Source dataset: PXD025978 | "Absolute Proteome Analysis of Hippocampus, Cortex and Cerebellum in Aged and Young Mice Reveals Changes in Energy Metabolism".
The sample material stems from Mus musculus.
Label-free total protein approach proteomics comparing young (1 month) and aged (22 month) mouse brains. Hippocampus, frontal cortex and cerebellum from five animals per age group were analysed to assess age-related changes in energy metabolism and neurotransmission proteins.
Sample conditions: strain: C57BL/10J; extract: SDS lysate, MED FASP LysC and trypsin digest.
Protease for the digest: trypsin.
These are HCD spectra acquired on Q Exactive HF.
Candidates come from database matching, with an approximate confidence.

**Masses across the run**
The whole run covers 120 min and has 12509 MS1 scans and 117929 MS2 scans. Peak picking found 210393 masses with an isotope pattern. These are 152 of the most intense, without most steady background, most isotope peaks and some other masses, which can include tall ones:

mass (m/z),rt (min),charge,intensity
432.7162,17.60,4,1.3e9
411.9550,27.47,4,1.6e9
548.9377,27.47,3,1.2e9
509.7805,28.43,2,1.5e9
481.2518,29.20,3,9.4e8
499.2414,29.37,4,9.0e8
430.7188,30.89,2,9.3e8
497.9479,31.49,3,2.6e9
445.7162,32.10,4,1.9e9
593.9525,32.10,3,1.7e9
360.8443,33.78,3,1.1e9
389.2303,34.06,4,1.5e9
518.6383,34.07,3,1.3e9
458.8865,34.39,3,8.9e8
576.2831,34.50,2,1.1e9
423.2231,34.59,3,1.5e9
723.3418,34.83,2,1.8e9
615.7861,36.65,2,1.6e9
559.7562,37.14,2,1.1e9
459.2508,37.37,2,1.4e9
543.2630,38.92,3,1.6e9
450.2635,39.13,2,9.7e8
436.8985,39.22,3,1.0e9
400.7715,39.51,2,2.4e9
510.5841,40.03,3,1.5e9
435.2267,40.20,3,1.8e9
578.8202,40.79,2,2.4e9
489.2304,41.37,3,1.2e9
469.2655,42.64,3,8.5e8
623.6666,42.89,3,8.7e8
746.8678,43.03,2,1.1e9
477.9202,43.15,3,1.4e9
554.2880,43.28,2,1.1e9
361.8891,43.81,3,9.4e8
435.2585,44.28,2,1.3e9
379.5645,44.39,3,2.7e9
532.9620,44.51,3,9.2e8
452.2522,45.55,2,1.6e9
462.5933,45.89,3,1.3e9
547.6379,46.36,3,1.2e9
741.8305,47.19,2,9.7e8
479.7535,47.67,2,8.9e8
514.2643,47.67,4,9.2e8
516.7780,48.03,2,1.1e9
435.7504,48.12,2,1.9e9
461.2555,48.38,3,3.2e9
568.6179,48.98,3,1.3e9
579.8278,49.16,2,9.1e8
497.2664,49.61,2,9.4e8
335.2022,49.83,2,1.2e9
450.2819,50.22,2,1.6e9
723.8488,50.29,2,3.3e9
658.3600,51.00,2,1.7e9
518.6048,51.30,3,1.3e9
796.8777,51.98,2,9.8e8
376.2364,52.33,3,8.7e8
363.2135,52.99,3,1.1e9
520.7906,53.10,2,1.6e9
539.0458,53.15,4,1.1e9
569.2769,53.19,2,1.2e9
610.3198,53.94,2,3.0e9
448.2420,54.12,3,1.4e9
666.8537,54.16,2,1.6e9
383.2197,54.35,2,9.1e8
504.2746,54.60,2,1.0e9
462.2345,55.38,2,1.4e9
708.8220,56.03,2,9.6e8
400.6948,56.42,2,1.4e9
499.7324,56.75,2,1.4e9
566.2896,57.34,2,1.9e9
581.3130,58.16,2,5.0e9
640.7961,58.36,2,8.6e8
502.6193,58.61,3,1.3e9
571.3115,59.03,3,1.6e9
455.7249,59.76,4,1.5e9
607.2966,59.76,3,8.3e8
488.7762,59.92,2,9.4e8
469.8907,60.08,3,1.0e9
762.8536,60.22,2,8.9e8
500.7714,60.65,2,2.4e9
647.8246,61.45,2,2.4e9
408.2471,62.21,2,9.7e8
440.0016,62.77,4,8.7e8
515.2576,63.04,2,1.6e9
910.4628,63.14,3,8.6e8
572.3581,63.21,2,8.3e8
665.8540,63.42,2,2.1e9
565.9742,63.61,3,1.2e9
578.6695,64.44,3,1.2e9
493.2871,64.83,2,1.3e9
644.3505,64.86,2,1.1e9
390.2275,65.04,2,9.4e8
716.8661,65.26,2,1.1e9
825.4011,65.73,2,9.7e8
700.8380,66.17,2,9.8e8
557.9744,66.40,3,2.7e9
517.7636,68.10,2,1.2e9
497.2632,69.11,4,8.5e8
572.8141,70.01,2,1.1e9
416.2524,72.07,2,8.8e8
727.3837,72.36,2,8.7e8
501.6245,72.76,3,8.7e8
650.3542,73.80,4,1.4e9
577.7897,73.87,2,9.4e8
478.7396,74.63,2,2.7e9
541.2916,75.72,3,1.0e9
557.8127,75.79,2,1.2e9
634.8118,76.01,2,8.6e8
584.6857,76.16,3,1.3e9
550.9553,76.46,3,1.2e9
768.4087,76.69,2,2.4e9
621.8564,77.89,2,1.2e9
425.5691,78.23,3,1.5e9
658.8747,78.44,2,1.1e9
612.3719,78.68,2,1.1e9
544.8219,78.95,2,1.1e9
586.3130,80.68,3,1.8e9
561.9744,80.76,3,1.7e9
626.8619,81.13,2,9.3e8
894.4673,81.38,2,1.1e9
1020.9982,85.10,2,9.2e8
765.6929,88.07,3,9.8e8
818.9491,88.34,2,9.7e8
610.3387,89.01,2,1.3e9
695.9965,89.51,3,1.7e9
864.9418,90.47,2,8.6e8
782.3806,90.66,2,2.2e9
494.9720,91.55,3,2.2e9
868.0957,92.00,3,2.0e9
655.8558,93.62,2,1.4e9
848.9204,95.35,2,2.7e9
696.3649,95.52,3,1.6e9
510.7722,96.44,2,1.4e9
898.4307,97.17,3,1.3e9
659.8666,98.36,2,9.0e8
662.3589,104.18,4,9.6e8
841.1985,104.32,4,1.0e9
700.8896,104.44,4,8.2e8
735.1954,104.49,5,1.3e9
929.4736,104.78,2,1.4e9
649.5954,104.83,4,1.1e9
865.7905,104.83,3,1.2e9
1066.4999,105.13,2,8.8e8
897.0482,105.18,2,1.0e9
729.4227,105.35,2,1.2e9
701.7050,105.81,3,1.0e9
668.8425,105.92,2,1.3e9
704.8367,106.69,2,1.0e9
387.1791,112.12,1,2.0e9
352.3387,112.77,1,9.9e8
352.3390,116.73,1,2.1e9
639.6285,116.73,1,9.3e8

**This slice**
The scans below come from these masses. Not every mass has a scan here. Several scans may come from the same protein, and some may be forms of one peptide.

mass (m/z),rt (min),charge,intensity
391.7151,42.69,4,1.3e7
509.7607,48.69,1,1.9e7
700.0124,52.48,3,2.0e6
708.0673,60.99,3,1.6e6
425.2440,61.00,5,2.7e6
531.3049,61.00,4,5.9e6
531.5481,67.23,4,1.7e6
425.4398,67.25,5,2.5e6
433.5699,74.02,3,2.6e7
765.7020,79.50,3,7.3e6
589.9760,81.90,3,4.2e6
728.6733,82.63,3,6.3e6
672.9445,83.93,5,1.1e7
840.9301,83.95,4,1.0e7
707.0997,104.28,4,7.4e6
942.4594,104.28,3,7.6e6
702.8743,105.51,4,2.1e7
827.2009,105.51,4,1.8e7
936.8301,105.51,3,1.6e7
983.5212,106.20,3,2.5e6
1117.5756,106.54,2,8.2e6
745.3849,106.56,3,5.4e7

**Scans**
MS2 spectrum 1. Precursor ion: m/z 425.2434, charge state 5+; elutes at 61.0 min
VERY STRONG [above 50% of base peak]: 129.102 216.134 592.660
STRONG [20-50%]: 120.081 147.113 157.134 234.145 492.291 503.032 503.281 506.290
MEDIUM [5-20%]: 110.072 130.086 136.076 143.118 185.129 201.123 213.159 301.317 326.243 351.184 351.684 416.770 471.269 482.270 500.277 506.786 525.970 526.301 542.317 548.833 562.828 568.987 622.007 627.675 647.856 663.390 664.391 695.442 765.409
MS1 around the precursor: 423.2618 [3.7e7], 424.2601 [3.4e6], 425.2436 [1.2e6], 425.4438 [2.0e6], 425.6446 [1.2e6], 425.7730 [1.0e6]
Rank 1: LAELRRNGTLPWLRPDSK
Posterior probability: 90%
Runners-up: none
Protein: S-adenosylmethionine synthase isoform type-2 (Mat2a, Q3THS6)
Peak identities: y1+ at 147.11, y2+ at 234.15, b2+ at 185.13, b9++ at 506.29, b10++ at 562.83, y1-H2O+ at 129.10, y1-NH3+ at 130.09, y2-H2O+ at 216.13, a2+ at 157.13, internal LRPD at 482.27, internal PWLRPD at 765.41

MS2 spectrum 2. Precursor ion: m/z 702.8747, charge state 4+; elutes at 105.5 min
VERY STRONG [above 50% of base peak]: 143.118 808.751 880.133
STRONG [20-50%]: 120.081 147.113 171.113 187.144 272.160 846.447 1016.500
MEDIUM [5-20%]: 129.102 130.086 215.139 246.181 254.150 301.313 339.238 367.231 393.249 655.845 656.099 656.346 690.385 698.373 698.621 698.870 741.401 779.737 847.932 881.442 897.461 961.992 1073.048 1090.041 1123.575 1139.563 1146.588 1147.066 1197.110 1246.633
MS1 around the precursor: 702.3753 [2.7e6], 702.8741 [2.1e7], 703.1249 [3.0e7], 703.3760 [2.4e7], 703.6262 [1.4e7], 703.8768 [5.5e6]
Rank 1: GLTLSDDLERTVEERVNILFDFVK
Posterior probability: 90%
Runners-up: none
Protein: Eukaryotic translation initiation factor 5 (Eif5, P59325)
Peak identities: y1+ at 147.11, y2+ at 246.18, y3+ at 393.25, y11++ at 690.39, y18+++ at 741.40, y19+++ at 779.74, y20+++ at 808.75, y21+++ at 846.45, y22+++ at 880.13, b2+ at 171.11, b3+ at 272.16, y1-H2O+ at 129.10, y1-NH3+ at 130.09, b3-H2O+ at 254.15, b4-H2O+ at 367.23, a2+ at 143.12, precursor-H2O++++ at 698.37, precursor-NH3++++ at 698.62, internal LT-CO at 187.14, internal LT at 215.14, immonium F at 120.08, precursor-NH3++++ isotope at 698.87

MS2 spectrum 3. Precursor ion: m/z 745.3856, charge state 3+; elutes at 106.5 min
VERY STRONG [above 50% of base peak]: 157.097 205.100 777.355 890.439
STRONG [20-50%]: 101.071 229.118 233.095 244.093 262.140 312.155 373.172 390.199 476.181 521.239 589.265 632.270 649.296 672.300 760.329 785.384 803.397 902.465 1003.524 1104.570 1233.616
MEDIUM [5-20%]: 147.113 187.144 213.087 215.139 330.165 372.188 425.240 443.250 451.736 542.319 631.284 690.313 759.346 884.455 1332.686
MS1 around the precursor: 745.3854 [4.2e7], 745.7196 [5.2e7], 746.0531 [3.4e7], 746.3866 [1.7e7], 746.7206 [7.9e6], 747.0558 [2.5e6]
Rank 1: TMQDITLVVETLLQQMQDK
Posterior probability: 99%
Runners-up: none
Protein: Heat shock factor-binding protein 1 (Hsbp1, Q9CQZ1)
Peak identities: y1+ at 147.11, y2+ at 262.14, y3+ at 390.20, y4+ at 521.24, y5+ at 649.30, y6+ at 777.36, y7+ at 890.44, y8+ at 1003.52, y9+ at 1104.57, y10+ at 1233.62, y11+ at 1332.69, b2+ at 233.10, b4+ at 476.18, b5+ at 589.27, b6+ at 690.31, b7+ at 803.40, b8+ at 902.47, y3-H2O+ at 372.19, y3-NH3+ at 373.17, y5-H2O+ at 631.28, y5-NH3+ at 632.27, y6-H2O+ at 759.35, y6-NH3+ at 760.33, b6-H2O+ at 672.30, b7-H2O+ at 785.38, b8-H2O+ at 884.46, a2+ at 205.10, internal IT-CO at 187.14, internal IT at 215.14, internal DI at 229.12, internal QD at 244.09, internal DIT-H2O at 312.16, internal DIT at 330.17, internal DITL at 443.25, immonium Q at 101.07

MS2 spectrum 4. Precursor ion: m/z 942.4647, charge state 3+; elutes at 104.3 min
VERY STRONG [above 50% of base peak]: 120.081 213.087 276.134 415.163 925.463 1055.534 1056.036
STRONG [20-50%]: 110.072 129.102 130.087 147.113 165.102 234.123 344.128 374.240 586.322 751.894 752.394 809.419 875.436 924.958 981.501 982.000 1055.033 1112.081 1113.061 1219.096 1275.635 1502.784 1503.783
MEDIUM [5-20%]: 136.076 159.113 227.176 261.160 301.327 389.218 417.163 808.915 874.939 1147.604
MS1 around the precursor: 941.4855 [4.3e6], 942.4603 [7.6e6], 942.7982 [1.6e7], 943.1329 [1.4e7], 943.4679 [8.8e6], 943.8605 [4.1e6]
Rank 1: FQIMSDQIIGRIDDMSSRIDDLEK
Posterior probability: 90%
Runners-up: none
Protein: Heat shock factor-binding protein 1 (Hsbp1, Q9CQZ1)
Peak identities: y1+ at 147.11, y15++ at 875.44, b2+ at 276.13, b3+ at 389.22, b21++ at 1219.10, b22++ at 1275.64, y1-H2O+ at 129.10, y1-NH3+ at 130.09, immonium F at 120.08

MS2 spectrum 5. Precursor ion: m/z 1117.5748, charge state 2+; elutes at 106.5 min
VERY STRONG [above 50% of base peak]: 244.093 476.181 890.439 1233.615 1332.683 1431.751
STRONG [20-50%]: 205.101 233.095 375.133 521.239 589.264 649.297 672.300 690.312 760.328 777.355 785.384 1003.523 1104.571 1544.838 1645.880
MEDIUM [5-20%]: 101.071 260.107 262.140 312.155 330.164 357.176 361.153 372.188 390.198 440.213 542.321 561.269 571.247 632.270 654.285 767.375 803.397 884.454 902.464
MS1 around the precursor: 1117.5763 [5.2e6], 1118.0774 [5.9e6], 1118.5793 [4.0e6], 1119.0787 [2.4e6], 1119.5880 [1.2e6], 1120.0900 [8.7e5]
The same neutral mass as scan 3, at another charge and at about the same time. The peaks in common include that scan's y4+, y5+, y6+, y7+, y8+, y9+, y10+ and y11+.
Rank 1: TMQDITLVVETLLQQMQDK
Posterior probability: 99%
Runners-up: none
Protein: Heat shock factor-binding protein 1 (Hsbp1, Q9CQZ1)
Peak identities: y2+ at 262.14, y3+ at 390.20, y4+ at 521.24, y5+ at 649.30, y6+ at 777.36, y7+ at 890.44, y8+ at 1003.52, y9+ at 1104.57, y10+ at 1233.62, y11+ at 1332.68, y12+ at 1431.75, y13+ at 1544.84, y14+ at 1645.88, b2+ at 233.10, b3+ at 361.15, b4+ at 476.18, b5+ at 589.26, b6+ at 690.31, b7+ at 803.40, b8+ at 902.46, y3-H2O+ at 372.19, y5-NH3+ at 632.27, y6-NH3+ at 760.33, b6-H2O+ at 672.30, b7-H2O+ at 785.38, b8-H2O+ at 884.45, a2+ at 205.10, a5+ at 561.27, internal QD at 244.09, internal MQ at 260.11, internal DIT-H2O at 312.16, internal DIT at 330.16, internal QDI at 357.18, internal MQD at 375.13, immonium Q at 101.07

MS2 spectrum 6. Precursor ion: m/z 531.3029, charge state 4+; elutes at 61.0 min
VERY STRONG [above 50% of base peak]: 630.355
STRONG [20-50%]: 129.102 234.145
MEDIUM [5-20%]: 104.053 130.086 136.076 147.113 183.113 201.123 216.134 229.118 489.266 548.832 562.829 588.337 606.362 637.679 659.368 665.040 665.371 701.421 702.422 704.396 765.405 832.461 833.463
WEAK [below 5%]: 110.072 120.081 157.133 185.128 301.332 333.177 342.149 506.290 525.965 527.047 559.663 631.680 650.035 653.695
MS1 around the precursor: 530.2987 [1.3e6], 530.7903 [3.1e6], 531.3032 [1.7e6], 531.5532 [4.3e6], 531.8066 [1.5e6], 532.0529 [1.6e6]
The same neutral mass as scan 1, in a different charge state and at about the same time. Recurring here: scan 1's b2+, b9++, b10++, y1+ and y2+.
Rank 1: LAELRRNGTLPWLRPDSK
Posterior probability: 90%
Runners-up: none
Protein: S-adenosylmethionine synthase isoform type-2 (Mat2a, Q3THS6)
Peak identities: y1+ at 147.11, y2+ at 234.15, b2+ at 185.13, b9++ at 506.29, b10++ at 562.83, b12++ at 704.40, b14+++ at 559.66, b16+++ at 630.36, b17+++ at 659.37, y1-H2O+ at 129.10, y1-NH3+ at 130.09, y2-H2O+ at 216.13, a2+ at 157.13, precursor-NH3++++ at 527.05, internal PWLRPD at 765.41
Looks chimeric with: EVMIVGVGEK, 2+, precursor 530.79. Ions: b2+ at 229.12, y3+ at 333.18, y5+ at 489.27, y6+ at 588.34, y7+ at 701.42, y8+ at 832.46

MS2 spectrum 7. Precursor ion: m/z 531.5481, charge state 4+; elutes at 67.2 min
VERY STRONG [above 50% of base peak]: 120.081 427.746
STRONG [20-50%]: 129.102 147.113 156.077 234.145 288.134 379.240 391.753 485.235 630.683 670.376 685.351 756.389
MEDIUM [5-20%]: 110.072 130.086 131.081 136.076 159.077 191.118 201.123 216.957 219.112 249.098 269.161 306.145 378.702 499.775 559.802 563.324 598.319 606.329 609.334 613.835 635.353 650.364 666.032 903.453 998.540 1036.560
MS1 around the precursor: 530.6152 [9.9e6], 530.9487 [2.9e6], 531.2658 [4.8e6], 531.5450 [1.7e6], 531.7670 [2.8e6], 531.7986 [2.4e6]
Compared with scan 6, this peptide measures about 0.98 Da heavier. The peaks in common include that scan's y1+ and y2+. Shifted by that mass, divided by the ion's charge: that scan's b10++ to 563.32, b16+++ to 630.68.
Rank 1: LAELRRN[+0.9840]GTLPWLRPDSK
Posterior probability: 60%
Runners-up: other (confidence 40%)
Protein: S-adenosylmethionine synthase isoform type-2 (Mat2a, Q3THS6), if the peptide is right
Peak identities: y1+ at 147.11, y2+ at 234.15, y8+ at 998.54, y8++ at 499.78, y11++ at 635.35, b7++ at 427.75, b10++ at 563.32, b16+++ at 630.68, y1-H2O+ at 129.10, y1-NH3+ at 130.09

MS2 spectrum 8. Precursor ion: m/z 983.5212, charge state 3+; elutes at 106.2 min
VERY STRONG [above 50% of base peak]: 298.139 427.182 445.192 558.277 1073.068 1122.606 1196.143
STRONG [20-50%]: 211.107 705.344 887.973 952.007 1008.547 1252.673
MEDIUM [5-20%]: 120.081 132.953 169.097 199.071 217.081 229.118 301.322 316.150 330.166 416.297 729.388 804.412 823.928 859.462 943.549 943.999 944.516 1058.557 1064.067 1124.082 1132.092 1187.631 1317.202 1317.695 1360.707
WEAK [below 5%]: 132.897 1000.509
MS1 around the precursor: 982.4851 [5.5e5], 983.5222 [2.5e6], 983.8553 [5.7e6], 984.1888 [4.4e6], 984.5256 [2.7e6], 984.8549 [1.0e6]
Rank 1: [+42.0106]-SVSEIFVELQGFLAAEQDIREEIRK
Posterior probability: 99%
Runners-up: none
Protein: Translin (Tsn, Q62348)
Peak identities: y3+ at 416.30, y12++ at 729.39, y14++ at 859.46, y15++ at 887.97, y16++ at 952.01, y17++ at 1008.55, y18++ at 1073.07, y19++ at 1122.61, y20++ at 1196.14, y21++ at 1252.67, y22++ at 1317.20, y23++ at 1360.71, b2+ at 229.12, b3+ at 316.15, b4+ at 445.19, b5+ at 558.28, b6+ at 705.34, b7+ at 804.41, y18-H2O++ at 1064.07, y20-NH3++ at 1187.63, b2-H2O+ at 211.11, b3-H2O+ at 298.14, b4-H2O+ at 427.18, internal SE-H2O at 199.07, internal SE at 217.08, internal SEI at 330.17, immonium F at 120.08, y22++ isotope at 1317.70

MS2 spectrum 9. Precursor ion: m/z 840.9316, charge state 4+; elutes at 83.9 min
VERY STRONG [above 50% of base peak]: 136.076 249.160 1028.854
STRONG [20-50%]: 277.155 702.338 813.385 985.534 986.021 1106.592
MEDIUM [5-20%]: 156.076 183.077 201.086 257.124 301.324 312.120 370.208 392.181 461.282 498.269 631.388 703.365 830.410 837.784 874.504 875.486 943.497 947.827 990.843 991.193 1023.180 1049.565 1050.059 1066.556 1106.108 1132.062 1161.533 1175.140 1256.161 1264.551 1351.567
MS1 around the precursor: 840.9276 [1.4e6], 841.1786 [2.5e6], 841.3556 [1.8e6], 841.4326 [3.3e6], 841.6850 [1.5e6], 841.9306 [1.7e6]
Rank 1: YLDEDTIYHLQPSGRFVIGGPQGDAGLTGRK
Posterior probability: 90%
Runners-up: none
Protein: S-adenosylmethionine synthase isoform type-2 (Mat2a, Q3THS6)
Peak identities: y4+ at 461.28, y6+ at 631.39, y20++ at 985.53, y21++ at 1049.57, y22++ at 1106.11, y24++ at 1256.16, y24+++ at 837.78, y25+++ at 875.49, y29+++ at 1028.85, y30+++ at 1066.56, b2+ at 277.16, b3+ at 392.18, a2+ at 249.16, immonium Y at 136.08, y21++ isotope at 1050.06

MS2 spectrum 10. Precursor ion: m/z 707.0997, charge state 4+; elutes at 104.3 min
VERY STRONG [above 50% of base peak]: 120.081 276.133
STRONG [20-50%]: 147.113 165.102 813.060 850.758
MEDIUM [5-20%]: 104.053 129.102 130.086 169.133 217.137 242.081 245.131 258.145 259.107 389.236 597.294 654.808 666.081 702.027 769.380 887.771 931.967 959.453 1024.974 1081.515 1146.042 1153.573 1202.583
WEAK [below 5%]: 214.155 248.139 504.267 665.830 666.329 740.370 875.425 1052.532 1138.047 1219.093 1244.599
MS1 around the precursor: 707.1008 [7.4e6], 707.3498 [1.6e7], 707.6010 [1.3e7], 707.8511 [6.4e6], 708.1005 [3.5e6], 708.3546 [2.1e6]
The same neutral mass as scan 4, in a different charge state and at about the same time. Shared peaks include that scan's b2+, y1+ and y15++.
Rank 1: FQIMSDQIIGRIDDMSSRIDDLEK
Posterior probability: 99%
Runners-up: none
Protein: Heat shock factor-binding protein 1 (Hsbp1, Q9CQZ1)
Peak identities: y1+ at 147.11, y3+ at 389.24, y4+ at 504.27, y10++ at 597.29, y11++ at 654.81, y15++ at 875.43, y16++ at 931.97, y18++ at 1052.53, y18+++ at 702.03, y19+++ at 740.37, y20++ at 1153.57, y20+++ at 769.38, b2+ at 276.13, b21+++ at 813.06, y1-H2O+ at 129.10, y1-NH3+ at 130.09, y2-H2O+ at 258.15, b2-NH3+ at 259.11, a2+ at 248.14, internal IM-CO at 217.14, internal IM at 245.13, immonium M at 104.05, immonium F at 120.08

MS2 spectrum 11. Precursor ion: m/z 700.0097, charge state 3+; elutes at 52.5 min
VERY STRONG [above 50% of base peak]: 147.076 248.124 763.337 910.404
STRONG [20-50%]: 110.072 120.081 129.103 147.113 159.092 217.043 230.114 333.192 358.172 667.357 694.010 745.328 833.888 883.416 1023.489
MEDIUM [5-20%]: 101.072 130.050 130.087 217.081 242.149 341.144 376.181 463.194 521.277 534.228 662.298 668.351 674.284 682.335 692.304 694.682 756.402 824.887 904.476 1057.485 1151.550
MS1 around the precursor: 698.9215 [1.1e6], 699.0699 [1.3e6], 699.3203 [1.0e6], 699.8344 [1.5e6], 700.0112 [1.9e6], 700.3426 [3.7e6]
Rank 1: ESLGQREGAEHETLEVWK
Posterior probability: 90%
Runners-up: none
Protein: Dendrin (Ddn, Q80TS7)
Peak identities: y1+ at 147.11, y2+ at 333.19, y7+ at 904.48, y8++ at 521.28, b2+ at 217.08, b10+ at 1057.49, b12++ at 662.30, b15++ at 833.89, b16++ at 883.42, y1-H2O+ at 129.10, y1-NH3+ at 130.09, b15-H2O++ at 824.89, precursor-H2O+++ at 694.01, immonium Q at 101.07, immonium H at 110.07, immonium W at 159.09

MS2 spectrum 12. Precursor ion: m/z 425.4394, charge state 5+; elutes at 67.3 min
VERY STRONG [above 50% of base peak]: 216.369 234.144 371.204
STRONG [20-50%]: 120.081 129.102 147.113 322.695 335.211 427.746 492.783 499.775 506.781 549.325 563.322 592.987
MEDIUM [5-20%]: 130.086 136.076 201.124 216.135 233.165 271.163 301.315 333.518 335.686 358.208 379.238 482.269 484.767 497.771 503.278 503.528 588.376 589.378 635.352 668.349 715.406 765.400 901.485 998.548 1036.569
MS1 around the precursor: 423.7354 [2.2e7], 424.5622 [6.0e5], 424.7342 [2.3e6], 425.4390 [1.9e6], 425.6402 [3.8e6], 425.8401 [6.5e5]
Rank 1: LAELRRN[+0.9840]GTLPWLRPDSK
Posterior probability: 40%
Runners-up: other (confidence 60%)
Protein: S-adenosylmethionine synthase isoform type-2 (Mat2a, Q3THS6), if the peptide is right
Peak identities: y1+ at 147.11, y2+ at 234.14, y6+ at 715.41, y6++ at 358.21, y7+ at 901.49, y8+ at 998.55, y8++ at 499.78, y8+++ at 333.52, y11++ at 635.35, b7++ at 427.75, b9++ at 506.78, b10++ at 563.32, y1-H2O+ at 129.10, y1-NH3+ at 130.09, y2-H2O+ at 216.14, b9-H2O++ at 497.77, internal LRPD at 482.27, internal PWLRPD at 765.40

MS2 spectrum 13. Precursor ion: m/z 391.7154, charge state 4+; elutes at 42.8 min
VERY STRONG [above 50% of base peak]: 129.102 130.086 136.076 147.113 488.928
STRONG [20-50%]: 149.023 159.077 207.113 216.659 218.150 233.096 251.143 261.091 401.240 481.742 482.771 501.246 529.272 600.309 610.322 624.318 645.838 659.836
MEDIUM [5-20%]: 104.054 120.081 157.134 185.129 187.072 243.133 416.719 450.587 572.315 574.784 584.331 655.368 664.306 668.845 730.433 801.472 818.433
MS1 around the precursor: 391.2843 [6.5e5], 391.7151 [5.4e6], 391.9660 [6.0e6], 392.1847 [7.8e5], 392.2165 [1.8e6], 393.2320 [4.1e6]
Rank 1: VDRSAAYAARWVAK
Posterior probability: 99%
Runners-up: none
Protein: S-adenosylmethionine synthase isoform type-2 (Mat2a, Q3THS6) (or a close relative)
Peak identities: y1+ at 147.11, y2+ at 218.15, y6+ at 730.43, y7+ at 801.47, y7++ at 401.24, y8++ at 482.77, y12+++ at 450.59, y13+++ at 488.93, b5+ at 529.27, b6+ at 600.31, b11++ at 624.32, y1-H2O+ at 129.10, y1-NH3+ at 130.09, a6+ at 572.32, internal SA at 159.08, immonium Y at 136.08

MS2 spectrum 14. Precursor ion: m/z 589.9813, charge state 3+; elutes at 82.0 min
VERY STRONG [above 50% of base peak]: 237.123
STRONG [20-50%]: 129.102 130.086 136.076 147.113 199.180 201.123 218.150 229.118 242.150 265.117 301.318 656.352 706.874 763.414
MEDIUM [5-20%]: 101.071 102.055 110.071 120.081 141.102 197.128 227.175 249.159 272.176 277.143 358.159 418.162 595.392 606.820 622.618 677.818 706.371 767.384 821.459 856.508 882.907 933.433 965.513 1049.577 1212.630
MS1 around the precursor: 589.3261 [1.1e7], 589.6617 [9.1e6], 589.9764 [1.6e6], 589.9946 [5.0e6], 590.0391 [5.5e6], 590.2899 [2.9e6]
Rank 1: VEEVVYDLSIRGFNK
Posterior probability: 99%
Runners-up: none
Protein: Translin (Tsn, Q62348)
Peak identities: y1+ at 147.11, y7+ at 821.46, y9+ at 1049.58, y10+ at 1212.63, y10++ at 606.82, y11++ at 656.35, b2+ at 229.12, b3+ at 358.16, y1-H2O+ at 129.10, y1-NH3+ at 130.09, a2+ at 201.12, immonium E at 102.06, immonium F at 120.08, immonium Y at 136.08

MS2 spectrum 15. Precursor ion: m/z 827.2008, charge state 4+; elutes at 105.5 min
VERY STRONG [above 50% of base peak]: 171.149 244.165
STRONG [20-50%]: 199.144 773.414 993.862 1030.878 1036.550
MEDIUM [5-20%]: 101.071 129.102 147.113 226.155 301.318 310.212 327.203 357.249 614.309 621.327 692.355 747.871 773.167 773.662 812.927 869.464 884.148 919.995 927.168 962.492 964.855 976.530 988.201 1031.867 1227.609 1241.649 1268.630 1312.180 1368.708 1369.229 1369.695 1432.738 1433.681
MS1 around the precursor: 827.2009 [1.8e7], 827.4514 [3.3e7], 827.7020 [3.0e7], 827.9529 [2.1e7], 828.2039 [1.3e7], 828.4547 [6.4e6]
Rank 1: VVQSLEQTAREILTLLQGVHQGTGFQDIPK
Posterior probability: 99%
Runners-up: none
Protein: Translin (Tsn, Q62348)
Peak identities: y1+ at 147.11, y2+ at 244.17, y3+ at 357.25, y9+ at 962.49, y11+ at 1227.61, y11++ at 614.31, y13++ at 692.36, y15++ at 812.93, y16++ at 869.46, y17++ at 920.00, y18++ at 976.53, y24+++ at 884.15, y25+++ at 927.17, y26+++ at 964.86, y27+++ at 993.86, y28+++ at 1036.55, b2+ at 199.14, b3+ at 327.20, b11+ at 1241.65, b11++ at 621.33, y1-H2O+ at 129.10, y2-H2O+ at 226.16, y14-NH3++ at 747.87, a2+ at 171.15, immonium Q at 101.07

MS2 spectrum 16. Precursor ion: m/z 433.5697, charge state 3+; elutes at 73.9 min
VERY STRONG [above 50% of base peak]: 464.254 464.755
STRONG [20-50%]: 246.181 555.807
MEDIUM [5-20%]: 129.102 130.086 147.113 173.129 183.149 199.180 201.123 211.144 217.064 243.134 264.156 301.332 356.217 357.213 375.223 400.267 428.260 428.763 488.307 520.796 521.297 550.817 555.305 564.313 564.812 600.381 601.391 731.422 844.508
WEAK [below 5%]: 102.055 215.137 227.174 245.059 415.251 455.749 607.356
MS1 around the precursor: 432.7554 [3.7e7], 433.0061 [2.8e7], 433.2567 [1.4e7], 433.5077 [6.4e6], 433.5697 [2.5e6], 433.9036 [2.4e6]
Rank 1: not identified

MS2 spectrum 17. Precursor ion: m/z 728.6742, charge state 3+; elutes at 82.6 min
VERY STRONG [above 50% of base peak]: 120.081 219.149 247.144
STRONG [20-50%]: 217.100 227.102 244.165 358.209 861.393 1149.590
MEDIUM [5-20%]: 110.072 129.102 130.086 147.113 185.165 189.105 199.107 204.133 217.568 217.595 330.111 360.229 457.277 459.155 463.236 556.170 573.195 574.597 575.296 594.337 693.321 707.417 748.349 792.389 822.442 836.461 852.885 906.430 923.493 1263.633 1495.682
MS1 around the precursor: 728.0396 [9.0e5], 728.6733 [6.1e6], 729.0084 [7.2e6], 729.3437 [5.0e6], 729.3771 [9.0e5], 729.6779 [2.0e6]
Rank 1: FVLCPECENPETDLHVNPK
Posterior probability: 99%
Runners-up: none
Protein: Eukaryotic translation initiation factor 5 (Eif5, P59325)
Peak identities: y1+ at 147.11, y2+ at 244.17, y3+ at 358.21, y4+ at 457.28, y5+ at 594.34, y6+ at 707.42, y7+ at 822.44, y8+ at 923.49, y10+ at 1149.59, y10++ at 575.30, y11+ at 1263.63, y13+ at 1495.68, y13++ at 748.35, y15++ at 861.39, b2+ at 247.14, b3+ at 360.23, b4+ at 463.24, y1-H2O+ at 129.10, y1-NH3+ at 130.09, y15-NH3++ at 852.89, a2+ at 219.15, internal LC-CO at 189.11, internal PE-CO at 199.11, internal LC at 217.10, internal PE at 227.10, internal CPE at 330.11, internal PECE at 459.16, internal PECEN at 573.20, internal PETDLH at 693.32, immonium H at 110.07, immonium F at 120.08

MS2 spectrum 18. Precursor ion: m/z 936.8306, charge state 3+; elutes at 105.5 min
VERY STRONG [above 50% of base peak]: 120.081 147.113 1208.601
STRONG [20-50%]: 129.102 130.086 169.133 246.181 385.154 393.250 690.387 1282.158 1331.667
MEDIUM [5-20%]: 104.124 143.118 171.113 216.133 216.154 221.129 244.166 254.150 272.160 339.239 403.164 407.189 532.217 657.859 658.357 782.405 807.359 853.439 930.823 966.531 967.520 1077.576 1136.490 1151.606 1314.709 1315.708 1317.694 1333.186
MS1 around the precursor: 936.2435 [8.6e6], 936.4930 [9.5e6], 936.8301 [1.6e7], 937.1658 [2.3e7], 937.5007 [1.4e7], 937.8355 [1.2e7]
Same neutral mass as scan 2, in a different charge state and at about the same time. Shared peaks include scan 2's b2+, b3+, y1+, y2+, y3+ and y11++.
Rank 1: GLTLSDDLERTVEERVNILFDFVK
Posterior probability: 90%
Runners-up: none
Protein: Eukaryotic translation initiation factor 5 (Eif5, P59325)
Peak identities: y1+ at 147.11, y2+ at 246.18, y3+ at 393.25, y11++ at 690.39, b2+ at 171.11, b3+ at 272.16, b19++ at 1077.58, b22++ at 1282.16, y1-H2O+ at 129.10, y1-NH3+ at 130.09, b3-H2O+ at 254.15, a2+ at 143.12, a3+ at 244.17, precursor-H2O+++ at 930.82, immonium F at 120.08

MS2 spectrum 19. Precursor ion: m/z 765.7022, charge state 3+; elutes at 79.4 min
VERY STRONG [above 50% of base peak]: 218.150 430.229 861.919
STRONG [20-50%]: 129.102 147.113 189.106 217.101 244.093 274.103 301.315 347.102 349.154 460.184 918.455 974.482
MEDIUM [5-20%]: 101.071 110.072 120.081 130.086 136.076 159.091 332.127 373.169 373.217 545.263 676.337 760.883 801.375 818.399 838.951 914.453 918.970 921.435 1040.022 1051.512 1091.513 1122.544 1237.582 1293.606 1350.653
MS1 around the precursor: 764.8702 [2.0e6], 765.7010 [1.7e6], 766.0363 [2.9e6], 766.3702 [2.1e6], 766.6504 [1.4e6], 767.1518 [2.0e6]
Rank 1: ICDQISDAVLDAHLQQDPDAK
Posterior probability: 99%
Runners-up: none
Protein: S-adenosylmethionine synthase isoform type-2 (Mat2a, Q3THS6)
Peak identities: y1+ at 147.11, y2+ at 218.15, y4+ at 430.23, y5+ at 545.26, y7+ at 801.38, y8+ at 914.45, y9+ at 1051.51, y10+ at 1122.54, y11+ at 1237.58, y12+ at 1350.65, y14++ at 760.88, y15++ at 818.40, y16++ at 861.92, y17++ at 918.46, y19++ at 1040.02, y20++ at 1091.51, b2+ at 217.10, b3+ at 332.13, b4+ at 460.18, y1-H2O+ at 129.10, y1-NH3+ at 130.09, a2+ at 189.11, internal DQ at 244.09, internal SDA at 274.10, internal CDQ at 347.10, internal SDAV at 373.17, immonium Q at 101.07, immonium H at 110.07

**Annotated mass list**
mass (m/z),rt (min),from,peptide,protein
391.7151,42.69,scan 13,VDRSAAYAARWVAK,Mat2a (or a close relative)
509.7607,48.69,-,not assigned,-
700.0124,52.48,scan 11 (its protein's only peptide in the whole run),ESLGQREGAEHETLEVWK,Ddn (rests on one peptide)
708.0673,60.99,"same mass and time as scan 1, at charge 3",LAELRRNGTLPWLRPDSK,Mat2a
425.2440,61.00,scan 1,LAELRRNGTLPWLRPDSK,Mat2a
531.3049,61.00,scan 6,LAELRRNGTLPWLRPDSK,Mat2a
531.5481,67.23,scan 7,LAELRRN[+0.9840]GTLPWLRPDSK (uncertain),"Mat2a, if the peptide is right"
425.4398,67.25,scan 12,LAELRRN[+0.9840]GTLPWLRPDSK (only a guess),"Mat2a, if the peptide is right"
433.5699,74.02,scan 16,not assigned,-
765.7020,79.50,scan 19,ICDQISDAVLDAHLQQDPDAK,Mat2a
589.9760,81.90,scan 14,VEEVVYDLSIRGFNK,Tsn
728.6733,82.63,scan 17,FVLCPECENPETDLHVNPK,Eif5
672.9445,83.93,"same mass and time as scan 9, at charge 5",YLDEDTIYHLQPSGRFVIGGPQGDAGLTGRK,Mat2a
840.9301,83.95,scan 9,YLDEDTIYHLQPSGRFVIGGPQGDAGLTGRK,Mat2a
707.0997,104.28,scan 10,FQIMSDQIIGRIDDMSSRIDDLEK,Hsbp1
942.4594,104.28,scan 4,FQIMSDQIIGRIDDMSSRIDDLEK,Hsbp1
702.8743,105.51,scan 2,GLTLSDDLERTVEERVNILFDFVK,Eif5
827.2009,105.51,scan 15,VVQSLEQTAREILTLLQGVHQGTGFQDIPK,Tsn
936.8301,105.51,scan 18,GLTLSDDLERTVEERVNILFDFVK,Eif5
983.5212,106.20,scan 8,[+42.0106]-SVSEIFVELQGFLAAEQDIREEIRK,Tsn
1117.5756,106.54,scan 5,TMQDITLVVETLLQQMQDK,Hsbp1
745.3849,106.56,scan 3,TMQDITLVVETLLQQMQDK,Hsbp1

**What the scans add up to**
- Scans 1, 6, 9, 13 and 19: 4 peptides of S-adenosylmethionine synthase isoform type-2 (Mat2a, Q3THS6). These scans cover residues 33-53, 164-181, 235-265 and 290-303 of its 395 residues. 1 of the peptides could also come from a close relative. Scans 7 and 12 may belong here too.
- Scans 2, 17 and 18: 2 peptides of Eukaryotic translation initiation factor 5 (Eif5, P59325). These scans cover residues 96-114 and 223-246 of its 429 residues.
- Scans 3, 4, 5 and 10: 2 peptides of Heat shock factor-binding protein 1 (Hsbp1, Q9CQZ1). These scans cover residues 8-50 of its 76 residues.
- Scans 8, 14 and 15: 3 peptides of Translin (Tsn, Q62348). These scans cover residues 2-56 and 205-219 of its 228 residues.